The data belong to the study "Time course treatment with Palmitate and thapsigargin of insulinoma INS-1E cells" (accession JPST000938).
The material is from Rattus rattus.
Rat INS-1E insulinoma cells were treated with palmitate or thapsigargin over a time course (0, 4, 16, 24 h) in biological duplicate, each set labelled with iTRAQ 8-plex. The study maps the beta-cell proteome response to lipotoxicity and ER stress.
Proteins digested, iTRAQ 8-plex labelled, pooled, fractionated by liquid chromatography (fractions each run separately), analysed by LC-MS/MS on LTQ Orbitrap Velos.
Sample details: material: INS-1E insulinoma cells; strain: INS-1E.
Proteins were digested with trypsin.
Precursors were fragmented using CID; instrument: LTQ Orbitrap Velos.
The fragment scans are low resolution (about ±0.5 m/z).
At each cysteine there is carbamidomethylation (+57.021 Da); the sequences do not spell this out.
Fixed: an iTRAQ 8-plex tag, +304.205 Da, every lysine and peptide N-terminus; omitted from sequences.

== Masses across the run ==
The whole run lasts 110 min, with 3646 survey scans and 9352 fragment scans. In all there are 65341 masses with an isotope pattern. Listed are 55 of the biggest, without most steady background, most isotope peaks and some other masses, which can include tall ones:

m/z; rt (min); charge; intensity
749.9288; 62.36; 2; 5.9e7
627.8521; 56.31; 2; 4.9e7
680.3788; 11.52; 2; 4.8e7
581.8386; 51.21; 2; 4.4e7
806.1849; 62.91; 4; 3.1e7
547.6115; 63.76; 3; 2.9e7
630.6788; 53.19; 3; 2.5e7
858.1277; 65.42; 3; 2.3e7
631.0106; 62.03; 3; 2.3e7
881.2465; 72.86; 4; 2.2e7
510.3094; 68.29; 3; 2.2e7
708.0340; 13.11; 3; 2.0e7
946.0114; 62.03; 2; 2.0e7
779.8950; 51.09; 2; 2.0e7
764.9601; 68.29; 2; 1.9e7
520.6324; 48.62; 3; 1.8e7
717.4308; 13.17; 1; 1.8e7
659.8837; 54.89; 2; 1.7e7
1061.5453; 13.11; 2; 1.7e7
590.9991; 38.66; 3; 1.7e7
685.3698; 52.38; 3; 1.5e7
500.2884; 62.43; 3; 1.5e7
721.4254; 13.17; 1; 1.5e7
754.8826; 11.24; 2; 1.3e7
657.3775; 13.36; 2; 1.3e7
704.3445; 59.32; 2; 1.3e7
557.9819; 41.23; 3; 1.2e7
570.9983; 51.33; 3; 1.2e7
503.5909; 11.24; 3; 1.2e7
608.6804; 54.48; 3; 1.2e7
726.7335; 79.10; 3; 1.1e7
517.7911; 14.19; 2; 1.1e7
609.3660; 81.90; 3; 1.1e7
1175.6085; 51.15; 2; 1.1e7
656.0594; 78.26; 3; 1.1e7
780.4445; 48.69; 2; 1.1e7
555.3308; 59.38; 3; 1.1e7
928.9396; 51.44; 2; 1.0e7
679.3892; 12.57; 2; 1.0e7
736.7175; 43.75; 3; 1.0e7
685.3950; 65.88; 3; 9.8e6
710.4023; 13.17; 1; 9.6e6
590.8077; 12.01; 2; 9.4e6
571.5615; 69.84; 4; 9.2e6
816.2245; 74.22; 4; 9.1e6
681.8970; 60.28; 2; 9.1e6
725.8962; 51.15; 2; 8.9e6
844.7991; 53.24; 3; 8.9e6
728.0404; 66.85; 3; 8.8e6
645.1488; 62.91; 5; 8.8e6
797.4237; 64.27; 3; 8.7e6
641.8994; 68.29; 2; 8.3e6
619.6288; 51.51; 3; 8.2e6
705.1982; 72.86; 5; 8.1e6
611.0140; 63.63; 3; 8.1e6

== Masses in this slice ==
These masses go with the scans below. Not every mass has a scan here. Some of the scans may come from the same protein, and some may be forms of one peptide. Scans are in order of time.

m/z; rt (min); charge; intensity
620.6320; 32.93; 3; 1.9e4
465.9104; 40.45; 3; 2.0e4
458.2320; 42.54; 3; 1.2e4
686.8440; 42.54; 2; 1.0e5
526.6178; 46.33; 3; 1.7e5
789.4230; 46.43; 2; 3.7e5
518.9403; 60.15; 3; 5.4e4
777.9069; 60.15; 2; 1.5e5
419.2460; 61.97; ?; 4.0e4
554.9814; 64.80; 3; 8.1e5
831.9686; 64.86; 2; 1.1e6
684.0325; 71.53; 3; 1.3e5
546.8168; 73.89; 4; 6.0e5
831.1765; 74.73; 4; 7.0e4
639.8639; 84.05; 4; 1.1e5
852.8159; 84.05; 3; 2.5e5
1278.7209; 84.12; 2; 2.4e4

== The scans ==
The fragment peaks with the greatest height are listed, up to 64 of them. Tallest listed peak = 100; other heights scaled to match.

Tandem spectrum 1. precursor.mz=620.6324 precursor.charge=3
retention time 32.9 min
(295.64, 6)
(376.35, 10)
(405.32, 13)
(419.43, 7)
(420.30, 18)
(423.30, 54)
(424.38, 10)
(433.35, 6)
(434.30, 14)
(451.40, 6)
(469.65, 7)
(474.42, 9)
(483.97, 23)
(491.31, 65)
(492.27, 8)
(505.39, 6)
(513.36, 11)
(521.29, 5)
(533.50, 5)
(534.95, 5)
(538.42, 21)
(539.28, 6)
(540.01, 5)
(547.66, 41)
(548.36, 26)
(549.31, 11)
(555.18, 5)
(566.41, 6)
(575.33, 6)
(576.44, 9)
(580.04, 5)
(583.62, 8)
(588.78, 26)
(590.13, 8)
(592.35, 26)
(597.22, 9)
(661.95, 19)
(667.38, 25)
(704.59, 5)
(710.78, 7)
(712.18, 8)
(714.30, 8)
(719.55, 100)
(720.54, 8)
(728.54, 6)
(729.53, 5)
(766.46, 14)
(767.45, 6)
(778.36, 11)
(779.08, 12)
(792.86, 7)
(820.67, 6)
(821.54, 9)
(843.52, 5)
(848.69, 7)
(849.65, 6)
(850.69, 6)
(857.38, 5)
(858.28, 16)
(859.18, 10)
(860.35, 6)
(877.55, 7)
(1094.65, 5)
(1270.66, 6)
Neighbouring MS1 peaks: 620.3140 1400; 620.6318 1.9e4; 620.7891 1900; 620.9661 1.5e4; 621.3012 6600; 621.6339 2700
Potential peptides:
#1 ERCSEQVEDFTR 0.99
Protein: COX assembly mitochondrial protein (Cmc1, A6I3T7, Rattus norvegicus)
Annotated peaks: b9++ = 719.55, y3+ = 423.30, b6++ = 547.66, y5+ = 667.38, b5++ = 483.97, y4+ = 538.42, b8++ = 661.95, b1+ = 434.30, y6+ = 766.46, y3-H2O+ = 405.32, y3+ 13C = 424.38, b7++ = 597.22, b10++ = 792.86, b4++ = 419.43, y4+ 13C = 539.28, y6+ 13C = 767.45, y10+ = 1270.66, b6+ = 1094.65, b11++ = 843.52, y4-NH3+ = 521.29

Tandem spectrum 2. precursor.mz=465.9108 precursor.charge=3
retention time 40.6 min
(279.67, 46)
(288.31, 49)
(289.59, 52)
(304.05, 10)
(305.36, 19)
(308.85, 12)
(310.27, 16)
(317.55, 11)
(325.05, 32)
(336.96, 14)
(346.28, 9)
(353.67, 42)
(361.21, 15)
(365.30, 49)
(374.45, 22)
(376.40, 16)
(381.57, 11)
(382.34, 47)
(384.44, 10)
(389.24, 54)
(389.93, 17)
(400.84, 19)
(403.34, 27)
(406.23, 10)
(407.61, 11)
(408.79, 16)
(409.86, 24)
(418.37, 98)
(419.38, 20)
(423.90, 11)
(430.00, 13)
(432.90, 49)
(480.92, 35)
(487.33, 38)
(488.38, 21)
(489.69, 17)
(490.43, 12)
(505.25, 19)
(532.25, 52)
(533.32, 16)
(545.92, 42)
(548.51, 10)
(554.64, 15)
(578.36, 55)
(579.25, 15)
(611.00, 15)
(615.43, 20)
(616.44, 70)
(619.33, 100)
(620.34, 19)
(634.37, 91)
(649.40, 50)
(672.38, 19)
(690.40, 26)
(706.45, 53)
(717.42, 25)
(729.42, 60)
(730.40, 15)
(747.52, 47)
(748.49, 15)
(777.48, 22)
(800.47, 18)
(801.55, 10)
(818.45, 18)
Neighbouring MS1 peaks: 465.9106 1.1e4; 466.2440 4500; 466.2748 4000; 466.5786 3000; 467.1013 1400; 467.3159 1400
Potential peptides:
#1 LCAGASEDIR 0.99
Protein: Unconventional myosin-VI (Myo6, A0A8I6ACM8, Rattus norvegicus)
Annotated peaks: y5+ = 619.33, b1+ = 418.37, b2+ = 578.36, b5++ = 389.24, b4+ = 706.45, y4+ = 532.25, b3+ = 649.40, y2+ = 288.31, b6++ = 432.90, y7+ = 747.52, b8-H2O++ = 545.92, y3+ = 403.34, y6+ = 690.40, y8++ = 409.86, y7++ = 374.45, b5+ = 777.48, b1+ 13C = 419.38, y5+ 13C = 620.34, y8+ = 818.45, y9++ = 489.69, y4+ 13C = 533.32, y5++ = 310.27, y7+ 13C = 748.49, b2+ 13C = 579.25

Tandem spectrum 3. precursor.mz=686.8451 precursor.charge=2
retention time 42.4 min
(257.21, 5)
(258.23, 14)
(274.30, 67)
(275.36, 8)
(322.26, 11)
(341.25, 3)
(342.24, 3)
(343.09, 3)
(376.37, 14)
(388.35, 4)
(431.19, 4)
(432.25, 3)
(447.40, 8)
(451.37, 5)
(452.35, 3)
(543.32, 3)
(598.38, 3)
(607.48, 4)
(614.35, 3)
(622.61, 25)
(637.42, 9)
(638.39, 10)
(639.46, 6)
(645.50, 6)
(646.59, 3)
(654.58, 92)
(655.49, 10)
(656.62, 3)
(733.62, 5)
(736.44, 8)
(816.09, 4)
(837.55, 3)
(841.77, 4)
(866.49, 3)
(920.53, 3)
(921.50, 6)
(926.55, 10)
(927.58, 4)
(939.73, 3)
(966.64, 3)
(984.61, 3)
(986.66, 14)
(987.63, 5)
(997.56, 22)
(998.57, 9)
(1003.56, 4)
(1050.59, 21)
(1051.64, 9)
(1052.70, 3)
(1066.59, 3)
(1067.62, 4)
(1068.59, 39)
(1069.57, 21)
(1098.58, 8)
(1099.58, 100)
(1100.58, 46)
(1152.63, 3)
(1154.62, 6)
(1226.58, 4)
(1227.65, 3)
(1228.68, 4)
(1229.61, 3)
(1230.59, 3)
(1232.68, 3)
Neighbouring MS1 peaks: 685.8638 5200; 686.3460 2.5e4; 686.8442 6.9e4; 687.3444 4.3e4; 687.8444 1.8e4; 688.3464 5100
Potential peptides:
#1 AACETFDVR 0.99
Protein: Nitric oxide synthase, inducible (Nos2, Q06518, Rattus norvegicus)
Annotated peaks: b7+ = 1099.58, y2+ = 274.30, b7+ 13C = 1100.58, y8+ = 997.56, b1+ = 376.37, y7+ = 926.55, y5+ = 637.42, y8+ 13C = 998.57, b4+ = 736.44, b2+ = 447.40, y2-NH3+ = 257.21, b3+ = 607.48, y7+ 13C = 927.58, b6+ = 984.61, b5+ = 837.55, b6-H2O+ = 966.64

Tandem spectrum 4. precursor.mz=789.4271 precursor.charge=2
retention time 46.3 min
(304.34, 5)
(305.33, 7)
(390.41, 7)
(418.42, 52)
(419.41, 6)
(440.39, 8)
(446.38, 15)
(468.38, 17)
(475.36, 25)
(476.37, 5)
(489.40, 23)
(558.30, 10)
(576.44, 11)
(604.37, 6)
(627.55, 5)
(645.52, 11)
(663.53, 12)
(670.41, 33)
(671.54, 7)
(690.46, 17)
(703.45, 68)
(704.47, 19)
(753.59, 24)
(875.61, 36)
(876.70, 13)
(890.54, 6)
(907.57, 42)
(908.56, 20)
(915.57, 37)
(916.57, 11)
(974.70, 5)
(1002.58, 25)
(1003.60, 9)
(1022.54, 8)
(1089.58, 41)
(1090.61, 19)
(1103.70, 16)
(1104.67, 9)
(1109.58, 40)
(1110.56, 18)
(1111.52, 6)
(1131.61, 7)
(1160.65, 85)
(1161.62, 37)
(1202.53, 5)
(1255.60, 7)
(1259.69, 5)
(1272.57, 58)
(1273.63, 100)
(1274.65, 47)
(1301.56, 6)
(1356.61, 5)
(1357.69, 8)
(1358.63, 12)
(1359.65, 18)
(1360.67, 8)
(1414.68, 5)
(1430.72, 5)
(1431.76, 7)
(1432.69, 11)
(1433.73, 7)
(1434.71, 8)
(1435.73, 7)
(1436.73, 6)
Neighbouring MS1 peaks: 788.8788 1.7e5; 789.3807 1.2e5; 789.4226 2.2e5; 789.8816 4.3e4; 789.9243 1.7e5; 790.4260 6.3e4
Potential peptides:
#1 LASSPDVEGVSGR 0.99
Protein: Retinol dehydrogenase 14 (Rdh14, A6HAN7, Rattus norvegicus)
Annotated peaks: y12+ = 1160.65, y7+ = 703.45, b1+ or y4+ = 418.42, y11+ = 1089.58, y12+ 13C = 1161.62, y9+ = 915.57, b6+ = 875.61, y5+ = 475.36, y10+ = 1002.58, b2+ = 489.40, y11+ 13C = 1090.61, y7+ 13C = 704.47, b8+ = 1103.70, b6+ 13C = 876.70, b4+ = 663.53, y9+ 13C = 916.57, b3+ = 576.44, b4-H2O+ = 645.52, b3-H2O+ = 558.30, y10+ 13C = 1003.60, b8+ 13C = 1104.67, a1+ = 390.41, y6+ = 604.37, b7+ = 974.70, b10+ = 1259.69, y5+ 13C = 476.37

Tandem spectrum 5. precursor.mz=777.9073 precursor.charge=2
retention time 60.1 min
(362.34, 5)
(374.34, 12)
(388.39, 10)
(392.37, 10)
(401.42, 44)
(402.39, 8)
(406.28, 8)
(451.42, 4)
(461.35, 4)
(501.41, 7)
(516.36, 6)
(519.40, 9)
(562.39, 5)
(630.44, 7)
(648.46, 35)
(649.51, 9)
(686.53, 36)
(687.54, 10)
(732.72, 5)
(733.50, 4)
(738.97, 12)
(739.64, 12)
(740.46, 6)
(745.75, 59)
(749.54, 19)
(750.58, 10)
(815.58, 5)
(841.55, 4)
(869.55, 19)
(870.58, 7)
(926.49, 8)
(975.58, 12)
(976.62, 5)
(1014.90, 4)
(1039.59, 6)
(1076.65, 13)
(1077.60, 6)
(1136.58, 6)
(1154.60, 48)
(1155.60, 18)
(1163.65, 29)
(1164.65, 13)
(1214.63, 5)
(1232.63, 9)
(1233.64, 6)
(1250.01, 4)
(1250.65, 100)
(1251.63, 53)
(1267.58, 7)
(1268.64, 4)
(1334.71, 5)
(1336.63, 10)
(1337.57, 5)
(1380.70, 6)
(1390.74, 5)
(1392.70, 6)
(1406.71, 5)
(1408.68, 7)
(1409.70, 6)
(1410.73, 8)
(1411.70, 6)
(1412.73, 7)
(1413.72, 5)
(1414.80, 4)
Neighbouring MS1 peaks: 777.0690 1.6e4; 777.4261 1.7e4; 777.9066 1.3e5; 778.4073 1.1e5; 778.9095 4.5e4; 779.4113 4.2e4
Potential peptides:
#1 SSTCEGLDLLR 0.99
Protein: Guanylyl cyclase C (Gucy2c, P23897, Rattus norvegicus)
Annotated peaks: b8+ = 1154.60, y3+ = 401.42, y6+ = 686.53, y10+ = 1163.65, b5+ = 869.55, b8+ 13C = 1155.60, y9+ = 1076.65, y10+ 13C = 1164.65, y8+ = 975.58, y6+ 13C = 687.54, b1+ = 392.37, b6+ = 926.49, y3+ 13C = 402.39, b9+ = 1267.58, b5+ 13C = 870.58, b10+ = 1380.70, b7+ = 1039.59, b8-H2O+ = 1136.58, b4+ = 740.46, y9+ 13C = 1077.60, y4+ = 516.36, b3-H2O+ = 562.39, y8+ 13C = 976.62, y7+ = 815.58, a5+ = 841.55, b9+ 13C = 1268.64, a2+ = 451.42, b2-H2O+ = 461.35

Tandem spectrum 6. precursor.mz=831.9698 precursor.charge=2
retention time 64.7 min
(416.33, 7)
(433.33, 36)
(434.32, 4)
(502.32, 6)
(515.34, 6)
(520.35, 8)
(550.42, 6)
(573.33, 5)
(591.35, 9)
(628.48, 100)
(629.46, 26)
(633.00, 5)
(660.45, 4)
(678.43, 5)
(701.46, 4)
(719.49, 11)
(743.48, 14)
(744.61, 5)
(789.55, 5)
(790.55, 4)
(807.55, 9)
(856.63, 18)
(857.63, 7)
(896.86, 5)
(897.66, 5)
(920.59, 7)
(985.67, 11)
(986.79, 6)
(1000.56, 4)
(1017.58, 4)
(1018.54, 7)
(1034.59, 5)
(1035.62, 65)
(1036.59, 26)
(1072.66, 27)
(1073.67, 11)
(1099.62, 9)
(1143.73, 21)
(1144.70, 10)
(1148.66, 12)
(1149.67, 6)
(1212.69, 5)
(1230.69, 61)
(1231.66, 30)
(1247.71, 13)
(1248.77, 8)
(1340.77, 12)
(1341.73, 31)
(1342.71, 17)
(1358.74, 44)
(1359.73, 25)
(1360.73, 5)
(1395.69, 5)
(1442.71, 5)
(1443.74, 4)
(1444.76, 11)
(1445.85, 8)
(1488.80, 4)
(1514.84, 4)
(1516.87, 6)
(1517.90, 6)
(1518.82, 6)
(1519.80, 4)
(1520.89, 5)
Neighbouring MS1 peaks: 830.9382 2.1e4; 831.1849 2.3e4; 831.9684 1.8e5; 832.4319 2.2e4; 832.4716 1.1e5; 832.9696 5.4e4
Potential peptides:
#1 QSASELDLVLQR 0.99
Protein: Vesicle transport protein USE1 (Use1, A0A8I6A1D9, Rattus norvegicus)
Annotated peaks: y5+ = 628.48, b7+ = 1035.62, y11+ = 1230.69, b1+ = 433.33, y11+ 13C = 1231.66, y9+ = 1072.66, b7+ 13C = 1036.59, y5+ 13C = 629.46, y10+ = 1143.73, y7+ = 856.63, y6+ = 743.48, b9+ = 1247.71, b8+ = 1148.66, y8+ = 985.67, y9+ 13C = 1073.67, y10+ 13C = 1144.70, b5+ = 807.55, b3+ = 591.35, b9+ 13C = 1248.77, b2+ = 520.35, y3+ = 416.33, y7+ 13C = 857.63, b6+ = 920.59, b7-NH3+ = 1018.54, b2-H2O+ = 502.32, y4+ = 515.34, b8+ 13C = 1149.67, y8+ 13C = 986.79, b5-H2O+ = 789.55, b3-H2O+ = 573.33, b4+ = 678.43, y11-H2O+ = 1212.69, y6+ 13C = 744.61, b7-H2O+ = 1017.58, b11+ = 1488.80, b1+ 13C = 434.32, b4-H2O+ = 660.45

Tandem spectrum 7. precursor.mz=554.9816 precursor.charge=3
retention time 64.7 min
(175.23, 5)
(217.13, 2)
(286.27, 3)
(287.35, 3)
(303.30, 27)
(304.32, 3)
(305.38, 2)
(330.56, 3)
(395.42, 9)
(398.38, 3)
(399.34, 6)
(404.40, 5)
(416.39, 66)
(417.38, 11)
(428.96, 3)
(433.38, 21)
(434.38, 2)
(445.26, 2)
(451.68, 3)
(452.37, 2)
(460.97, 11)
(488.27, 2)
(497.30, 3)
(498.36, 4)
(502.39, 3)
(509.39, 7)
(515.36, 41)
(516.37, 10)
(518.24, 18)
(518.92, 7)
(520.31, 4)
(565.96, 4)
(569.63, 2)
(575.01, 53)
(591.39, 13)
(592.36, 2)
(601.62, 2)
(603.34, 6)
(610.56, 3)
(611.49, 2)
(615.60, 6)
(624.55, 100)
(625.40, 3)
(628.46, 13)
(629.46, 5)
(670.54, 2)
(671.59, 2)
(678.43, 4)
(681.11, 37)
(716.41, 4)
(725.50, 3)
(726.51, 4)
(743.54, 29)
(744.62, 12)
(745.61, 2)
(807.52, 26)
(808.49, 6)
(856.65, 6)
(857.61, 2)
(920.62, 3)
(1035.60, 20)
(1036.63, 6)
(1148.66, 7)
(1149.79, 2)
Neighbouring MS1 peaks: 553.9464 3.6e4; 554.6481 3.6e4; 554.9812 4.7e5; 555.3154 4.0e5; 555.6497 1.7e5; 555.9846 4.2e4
Same neutral mass as scan 6, at another charge and at about the same time. Recurring here: scan 6's b6+, b7+, b8+, y3+, y4+, y5+, y6+ and y7+.
Potential peptides:
#1 QSASELDLVLQR 0.99
Protein: Vesicle transport protein USE1 (Use1, A0A8I6A1D9, Rattus norvegicus)
Annotated peaks: b9++ = 624.55, y3+ = 416.39, b8++ = 575.01, y4+ = 515.36, b10++ = 681.11, y6+ = 743.54, y2+ = 303.30, b5+ = 807.52, b1+ = 433.38, b7+ = 1035.60, b7++ = 518.24, b3+ = 591.39, y5+ = 628.46, y6+ 13C = 744.62, b6++ = 460.97, y3+ 13C = 417.38, y4+ 13C = 516.37, b7-H2O++ = 509.39, b8+ = 1148.66, b5+ 13C = 808.49, b7+ 13C = 1036.63, y7+ = 856.65, y3-NH3+ = 399.34, y5+ 13C = 629.46, y1+ = 175.23, y4-NH3+ = 498.36, y6-NH3+ = 726.51, b2+ = 520.31, b8-H2O++ = 565.96, b4+ = 678.43, y5-H2O+ = 610.56, y7++ = 428.96, y6-H2O+ = 725.50, y2-NH3+ = 286.27, y3-H2O+ = 398.38, b6+ = 920.62, b2-H2O+ = 502.39, y7+ 13C = 857.61, b1+ 13C = 434.38, b8+ 13C = 1149.79, b3+ 13C = 592.36

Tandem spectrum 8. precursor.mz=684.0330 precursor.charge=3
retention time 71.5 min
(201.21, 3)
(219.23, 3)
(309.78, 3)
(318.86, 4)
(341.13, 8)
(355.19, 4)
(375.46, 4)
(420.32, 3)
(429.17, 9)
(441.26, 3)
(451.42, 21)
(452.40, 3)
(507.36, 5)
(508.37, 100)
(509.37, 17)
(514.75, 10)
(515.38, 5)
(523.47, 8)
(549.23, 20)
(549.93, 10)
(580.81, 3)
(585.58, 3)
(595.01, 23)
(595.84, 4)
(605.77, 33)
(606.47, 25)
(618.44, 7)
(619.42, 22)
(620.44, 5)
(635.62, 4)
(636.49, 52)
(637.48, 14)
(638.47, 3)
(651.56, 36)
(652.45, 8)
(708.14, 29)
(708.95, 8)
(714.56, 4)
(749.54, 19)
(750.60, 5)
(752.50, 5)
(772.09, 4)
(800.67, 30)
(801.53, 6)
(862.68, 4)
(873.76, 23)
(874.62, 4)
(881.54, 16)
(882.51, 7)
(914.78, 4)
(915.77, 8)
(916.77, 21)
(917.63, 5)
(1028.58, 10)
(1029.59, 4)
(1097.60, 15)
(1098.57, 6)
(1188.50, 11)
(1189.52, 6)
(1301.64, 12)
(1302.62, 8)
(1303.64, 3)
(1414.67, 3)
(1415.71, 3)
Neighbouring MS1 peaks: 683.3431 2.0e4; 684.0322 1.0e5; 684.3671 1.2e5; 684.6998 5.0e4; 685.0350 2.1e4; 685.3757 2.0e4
Potential peptides:
#1 DGQFEFCLLQGK 0.99
Protein: Gasdermin E (Gsdme, F1MAG0, Rattus norvegicus)
Annotated peaks: y2+ = 508.37, y3+ = 636.49, b8++ = 651.56, b11++ = 800.67, b9++ = 708.14, b7++ = 595.01, y3-NH3+ = 619.42, y1+ = 451.42, y4+ = 749.54, y2+ 13C = 509.37, b5+ = 881.54, y3+ 13C = 637.48, b8+ = 1301.64, b7+ = 1188.50, b6+ = 1028.58, b6++ = 514.75, b8+ 13C = 1302.62, y3-H2O+ = 618.44, b5+ 13C = 882.51, b7+ 13C = 1189.52, y4+ 13C = 750.60, b4+ = 752.50, y3-NH3+ 13C = 620.44, b6+ 13C = 1029.59, y5+ = 862.68, y3++ = 318.86, y9-H2O++ = 714.56, b10++ = 772.09, y4++ = 375.46, y1+ 13C = 452.40, y7++ = 585.58, b9+ = 1414.67, b1+ = 420.32, b9+ 13C = 1415.71

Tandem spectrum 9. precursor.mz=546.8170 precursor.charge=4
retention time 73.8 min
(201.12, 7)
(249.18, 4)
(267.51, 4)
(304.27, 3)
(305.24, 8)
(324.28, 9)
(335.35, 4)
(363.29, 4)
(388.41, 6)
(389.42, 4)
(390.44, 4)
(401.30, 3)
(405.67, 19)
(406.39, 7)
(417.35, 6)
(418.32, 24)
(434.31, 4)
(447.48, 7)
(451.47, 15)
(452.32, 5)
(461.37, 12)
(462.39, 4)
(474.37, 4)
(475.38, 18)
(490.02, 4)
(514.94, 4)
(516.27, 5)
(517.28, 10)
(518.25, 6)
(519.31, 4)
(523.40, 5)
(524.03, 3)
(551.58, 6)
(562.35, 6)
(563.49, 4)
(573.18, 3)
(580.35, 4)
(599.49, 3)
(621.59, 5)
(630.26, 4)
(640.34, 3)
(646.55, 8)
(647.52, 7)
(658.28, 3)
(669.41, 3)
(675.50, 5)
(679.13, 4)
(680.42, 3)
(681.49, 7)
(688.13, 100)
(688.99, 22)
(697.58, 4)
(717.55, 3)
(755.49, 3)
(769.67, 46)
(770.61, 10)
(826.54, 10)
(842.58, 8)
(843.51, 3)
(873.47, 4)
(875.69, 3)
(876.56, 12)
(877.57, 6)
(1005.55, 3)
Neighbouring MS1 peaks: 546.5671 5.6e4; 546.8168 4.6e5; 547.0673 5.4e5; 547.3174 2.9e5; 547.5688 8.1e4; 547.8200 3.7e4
Potential peptides: not identified

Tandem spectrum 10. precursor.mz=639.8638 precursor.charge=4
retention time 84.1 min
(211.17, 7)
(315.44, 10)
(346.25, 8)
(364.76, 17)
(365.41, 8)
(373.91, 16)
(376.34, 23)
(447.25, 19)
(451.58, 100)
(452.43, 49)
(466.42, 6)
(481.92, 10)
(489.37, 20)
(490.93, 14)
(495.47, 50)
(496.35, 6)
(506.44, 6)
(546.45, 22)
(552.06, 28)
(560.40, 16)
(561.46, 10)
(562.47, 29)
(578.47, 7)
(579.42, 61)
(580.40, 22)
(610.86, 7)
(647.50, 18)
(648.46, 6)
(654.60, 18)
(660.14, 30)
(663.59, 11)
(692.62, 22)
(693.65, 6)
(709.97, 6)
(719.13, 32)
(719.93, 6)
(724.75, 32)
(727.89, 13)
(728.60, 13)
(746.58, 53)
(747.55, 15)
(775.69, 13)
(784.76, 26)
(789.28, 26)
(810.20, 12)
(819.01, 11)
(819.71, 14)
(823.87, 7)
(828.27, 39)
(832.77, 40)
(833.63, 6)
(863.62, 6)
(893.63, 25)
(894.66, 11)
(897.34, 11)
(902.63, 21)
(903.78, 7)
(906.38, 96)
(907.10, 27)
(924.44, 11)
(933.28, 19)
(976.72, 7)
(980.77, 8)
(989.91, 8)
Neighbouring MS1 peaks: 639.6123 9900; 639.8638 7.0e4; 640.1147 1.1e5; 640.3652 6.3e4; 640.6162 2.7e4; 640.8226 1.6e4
Potential peptides:
#1 ALASVFSEESELSPLLQK 0.99
Protein: Sec1 family domain containing 2 (Scfd2, Q5U2R9, Rattus norvegicus)
Annotated peaks: y1+ = 451.58, y13++ = 906.38, y2+ = 579.42, b5+ = 746.58, y6++ = 495.47, y12++ = 832.77, b13++ = 828.27, y10++ = 724.75, b11-H2O++ = 719.13, y9++ = 660.14, y2-NH3+ = 562.47, y7++ = 552.06, b12++ = 784.76, y11++ = 789.28, b6+ = 893.63, b1+ = 376.34, y3+ = 692.62, y2+ 13C = 580.40, y5+ = 902.63, b2+ = 489.37, b15++ = 933.28, b10-H2O++ = 654.60, b4+ = 647.50, b3+ = 560.40, b5+ 13C = 747.55, b12-H2O++ = 775.69, b11++ = 727.89, b10++ = 663.59, b6+ 13C = 894.66, b13-H2O++ = 819.01, b16++ or y6+ = 989.91, y5+ 13C = 903.78, b9-H2O++ = 610.86, b4+ 13C = 648.46, y3+ 13C = 693.65

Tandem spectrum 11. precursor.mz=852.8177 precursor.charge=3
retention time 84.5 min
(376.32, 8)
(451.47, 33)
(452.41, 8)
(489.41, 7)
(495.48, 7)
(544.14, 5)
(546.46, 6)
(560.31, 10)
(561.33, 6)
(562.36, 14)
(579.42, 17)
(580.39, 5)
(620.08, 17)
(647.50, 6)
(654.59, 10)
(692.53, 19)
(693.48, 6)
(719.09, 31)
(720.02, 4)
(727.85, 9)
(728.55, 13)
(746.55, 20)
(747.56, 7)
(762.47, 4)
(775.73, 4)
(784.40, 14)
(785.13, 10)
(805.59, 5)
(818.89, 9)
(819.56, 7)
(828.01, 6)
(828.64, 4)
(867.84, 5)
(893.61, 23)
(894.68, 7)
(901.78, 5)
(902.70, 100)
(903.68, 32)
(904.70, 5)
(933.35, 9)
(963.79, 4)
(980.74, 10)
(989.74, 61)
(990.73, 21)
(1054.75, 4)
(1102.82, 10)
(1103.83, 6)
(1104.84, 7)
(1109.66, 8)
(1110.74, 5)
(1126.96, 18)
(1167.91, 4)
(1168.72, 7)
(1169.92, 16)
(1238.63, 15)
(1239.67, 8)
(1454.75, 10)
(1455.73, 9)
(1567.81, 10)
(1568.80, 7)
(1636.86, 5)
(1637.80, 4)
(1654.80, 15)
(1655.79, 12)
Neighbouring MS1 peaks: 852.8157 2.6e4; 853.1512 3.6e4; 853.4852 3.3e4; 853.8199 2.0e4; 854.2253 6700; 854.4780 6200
Same neutral mass as scan 10, in a different charge state and at about the same time. The peaks in common include that scan's b12++, b13++, b15++, y1+, y2+, y3+, y5+ and y6++.
Potential peptides:
#1 ALASVFSEESELSPLLQK 0.99
Protein: Sec1 family domain containing 2 (Scfd2, Q5U2R9, Rattus norvegicus)
Annotated peaks: y5+ = 902.70, y6+ = 989.74, y1+ = 451.47, y5+ 13C = 903.68, b11-H2O++ = 719.09, b6+ = 893.61, y6+ 13C = 990.73, b5+ = 746.55, y3+ = 692.53, y2+ = 579.42, b9++ = 620.08, b9+ = 1238.63, b13+ = 1654.80, y2-NH3+ = 562.36, b12++ = 784.40, b5-H2O+ = 728.55, b13+ 13C = 1655.79, y7+ = 1102.82, b3+ = 560.31, b12+ = 1567.81, b11+ = 1454.75, b16-H2O++ or b7+ = 980.74, b10-H2O++ = 654.59, b11++ = 727.85, b13-H2O++ = 818.89, b15++ = 933.35, b11+ 13C = 1455.73, y1+ 13C = 452.41, b8+ = 1109.66, b9+ 13C = 1239.67, b1+ = 376.32, y6++ = 495.48, b2+ = 489.41, b12+ 13C = 1568.80, b6+ 13C = 894.68, b5+ 13C = 747.56, b13++ = 828.01, y3+ 13C = 693.48, b4+ = 647.50, y7+ 13C = 1103.83, y4+ = 805.59, b8+ 13C = 1110.74, y2+ 13C = 580.39, b13-H2O+ = 1636.86, b13-H2O+ 13C = 1637.80

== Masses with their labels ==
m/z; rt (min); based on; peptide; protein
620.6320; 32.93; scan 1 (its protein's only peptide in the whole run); ERCSEQVEDFTR; Cmc1 (rests on one peptide)
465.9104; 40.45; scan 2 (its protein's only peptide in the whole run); LCAGASEDIR; Myo6 (rests on one peptide)
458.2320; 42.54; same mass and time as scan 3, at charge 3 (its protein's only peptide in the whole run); AACETFDVR; Nos2 (rests on one peptide)
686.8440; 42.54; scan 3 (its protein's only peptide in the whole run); AACETFDVR; Nos2 (rests on one peptide)
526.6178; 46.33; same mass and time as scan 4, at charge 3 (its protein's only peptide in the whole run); LASSPDVEGVSGR; Rdh14 (rests on one peptide)
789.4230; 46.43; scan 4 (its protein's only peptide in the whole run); LASSPDVEGVSGR; Rdh14 (rests on one peptide)
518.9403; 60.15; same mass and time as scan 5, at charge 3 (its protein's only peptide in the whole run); SSTCEGLDLLR; Gucy2c (rests on one peptide)
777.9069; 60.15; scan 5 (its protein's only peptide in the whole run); SSTCEGLDLLR; Gucy2c (rests on one peptide)
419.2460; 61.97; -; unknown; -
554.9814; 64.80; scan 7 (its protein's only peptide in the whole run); QSASELDLVLQR; Use1 (rests on one peptide)
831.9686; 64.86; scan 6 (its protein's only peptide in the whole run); QSASELDLVLQR; Use1 (rests on one peptide)
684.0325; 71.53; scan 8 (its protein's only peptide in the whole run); DGQFEFCLLQGK; Gsdme (rests on one peptide)
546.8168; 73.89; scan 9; unknown; -
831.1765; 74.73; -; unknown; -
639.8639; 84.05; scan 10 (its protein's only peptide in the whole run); ALASVFSEESELSPLLQK; Scfd2 (rests on one peptide)
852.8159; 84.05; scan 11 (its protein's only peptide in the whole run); ALASVFSEESELSPLLQK; Scfd2 (rests on one peptide)
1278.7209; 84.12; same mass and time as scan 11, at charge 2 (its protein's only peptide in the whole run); ALASVFSEESELSPLLQK; Scfd2 (rests on one peptide)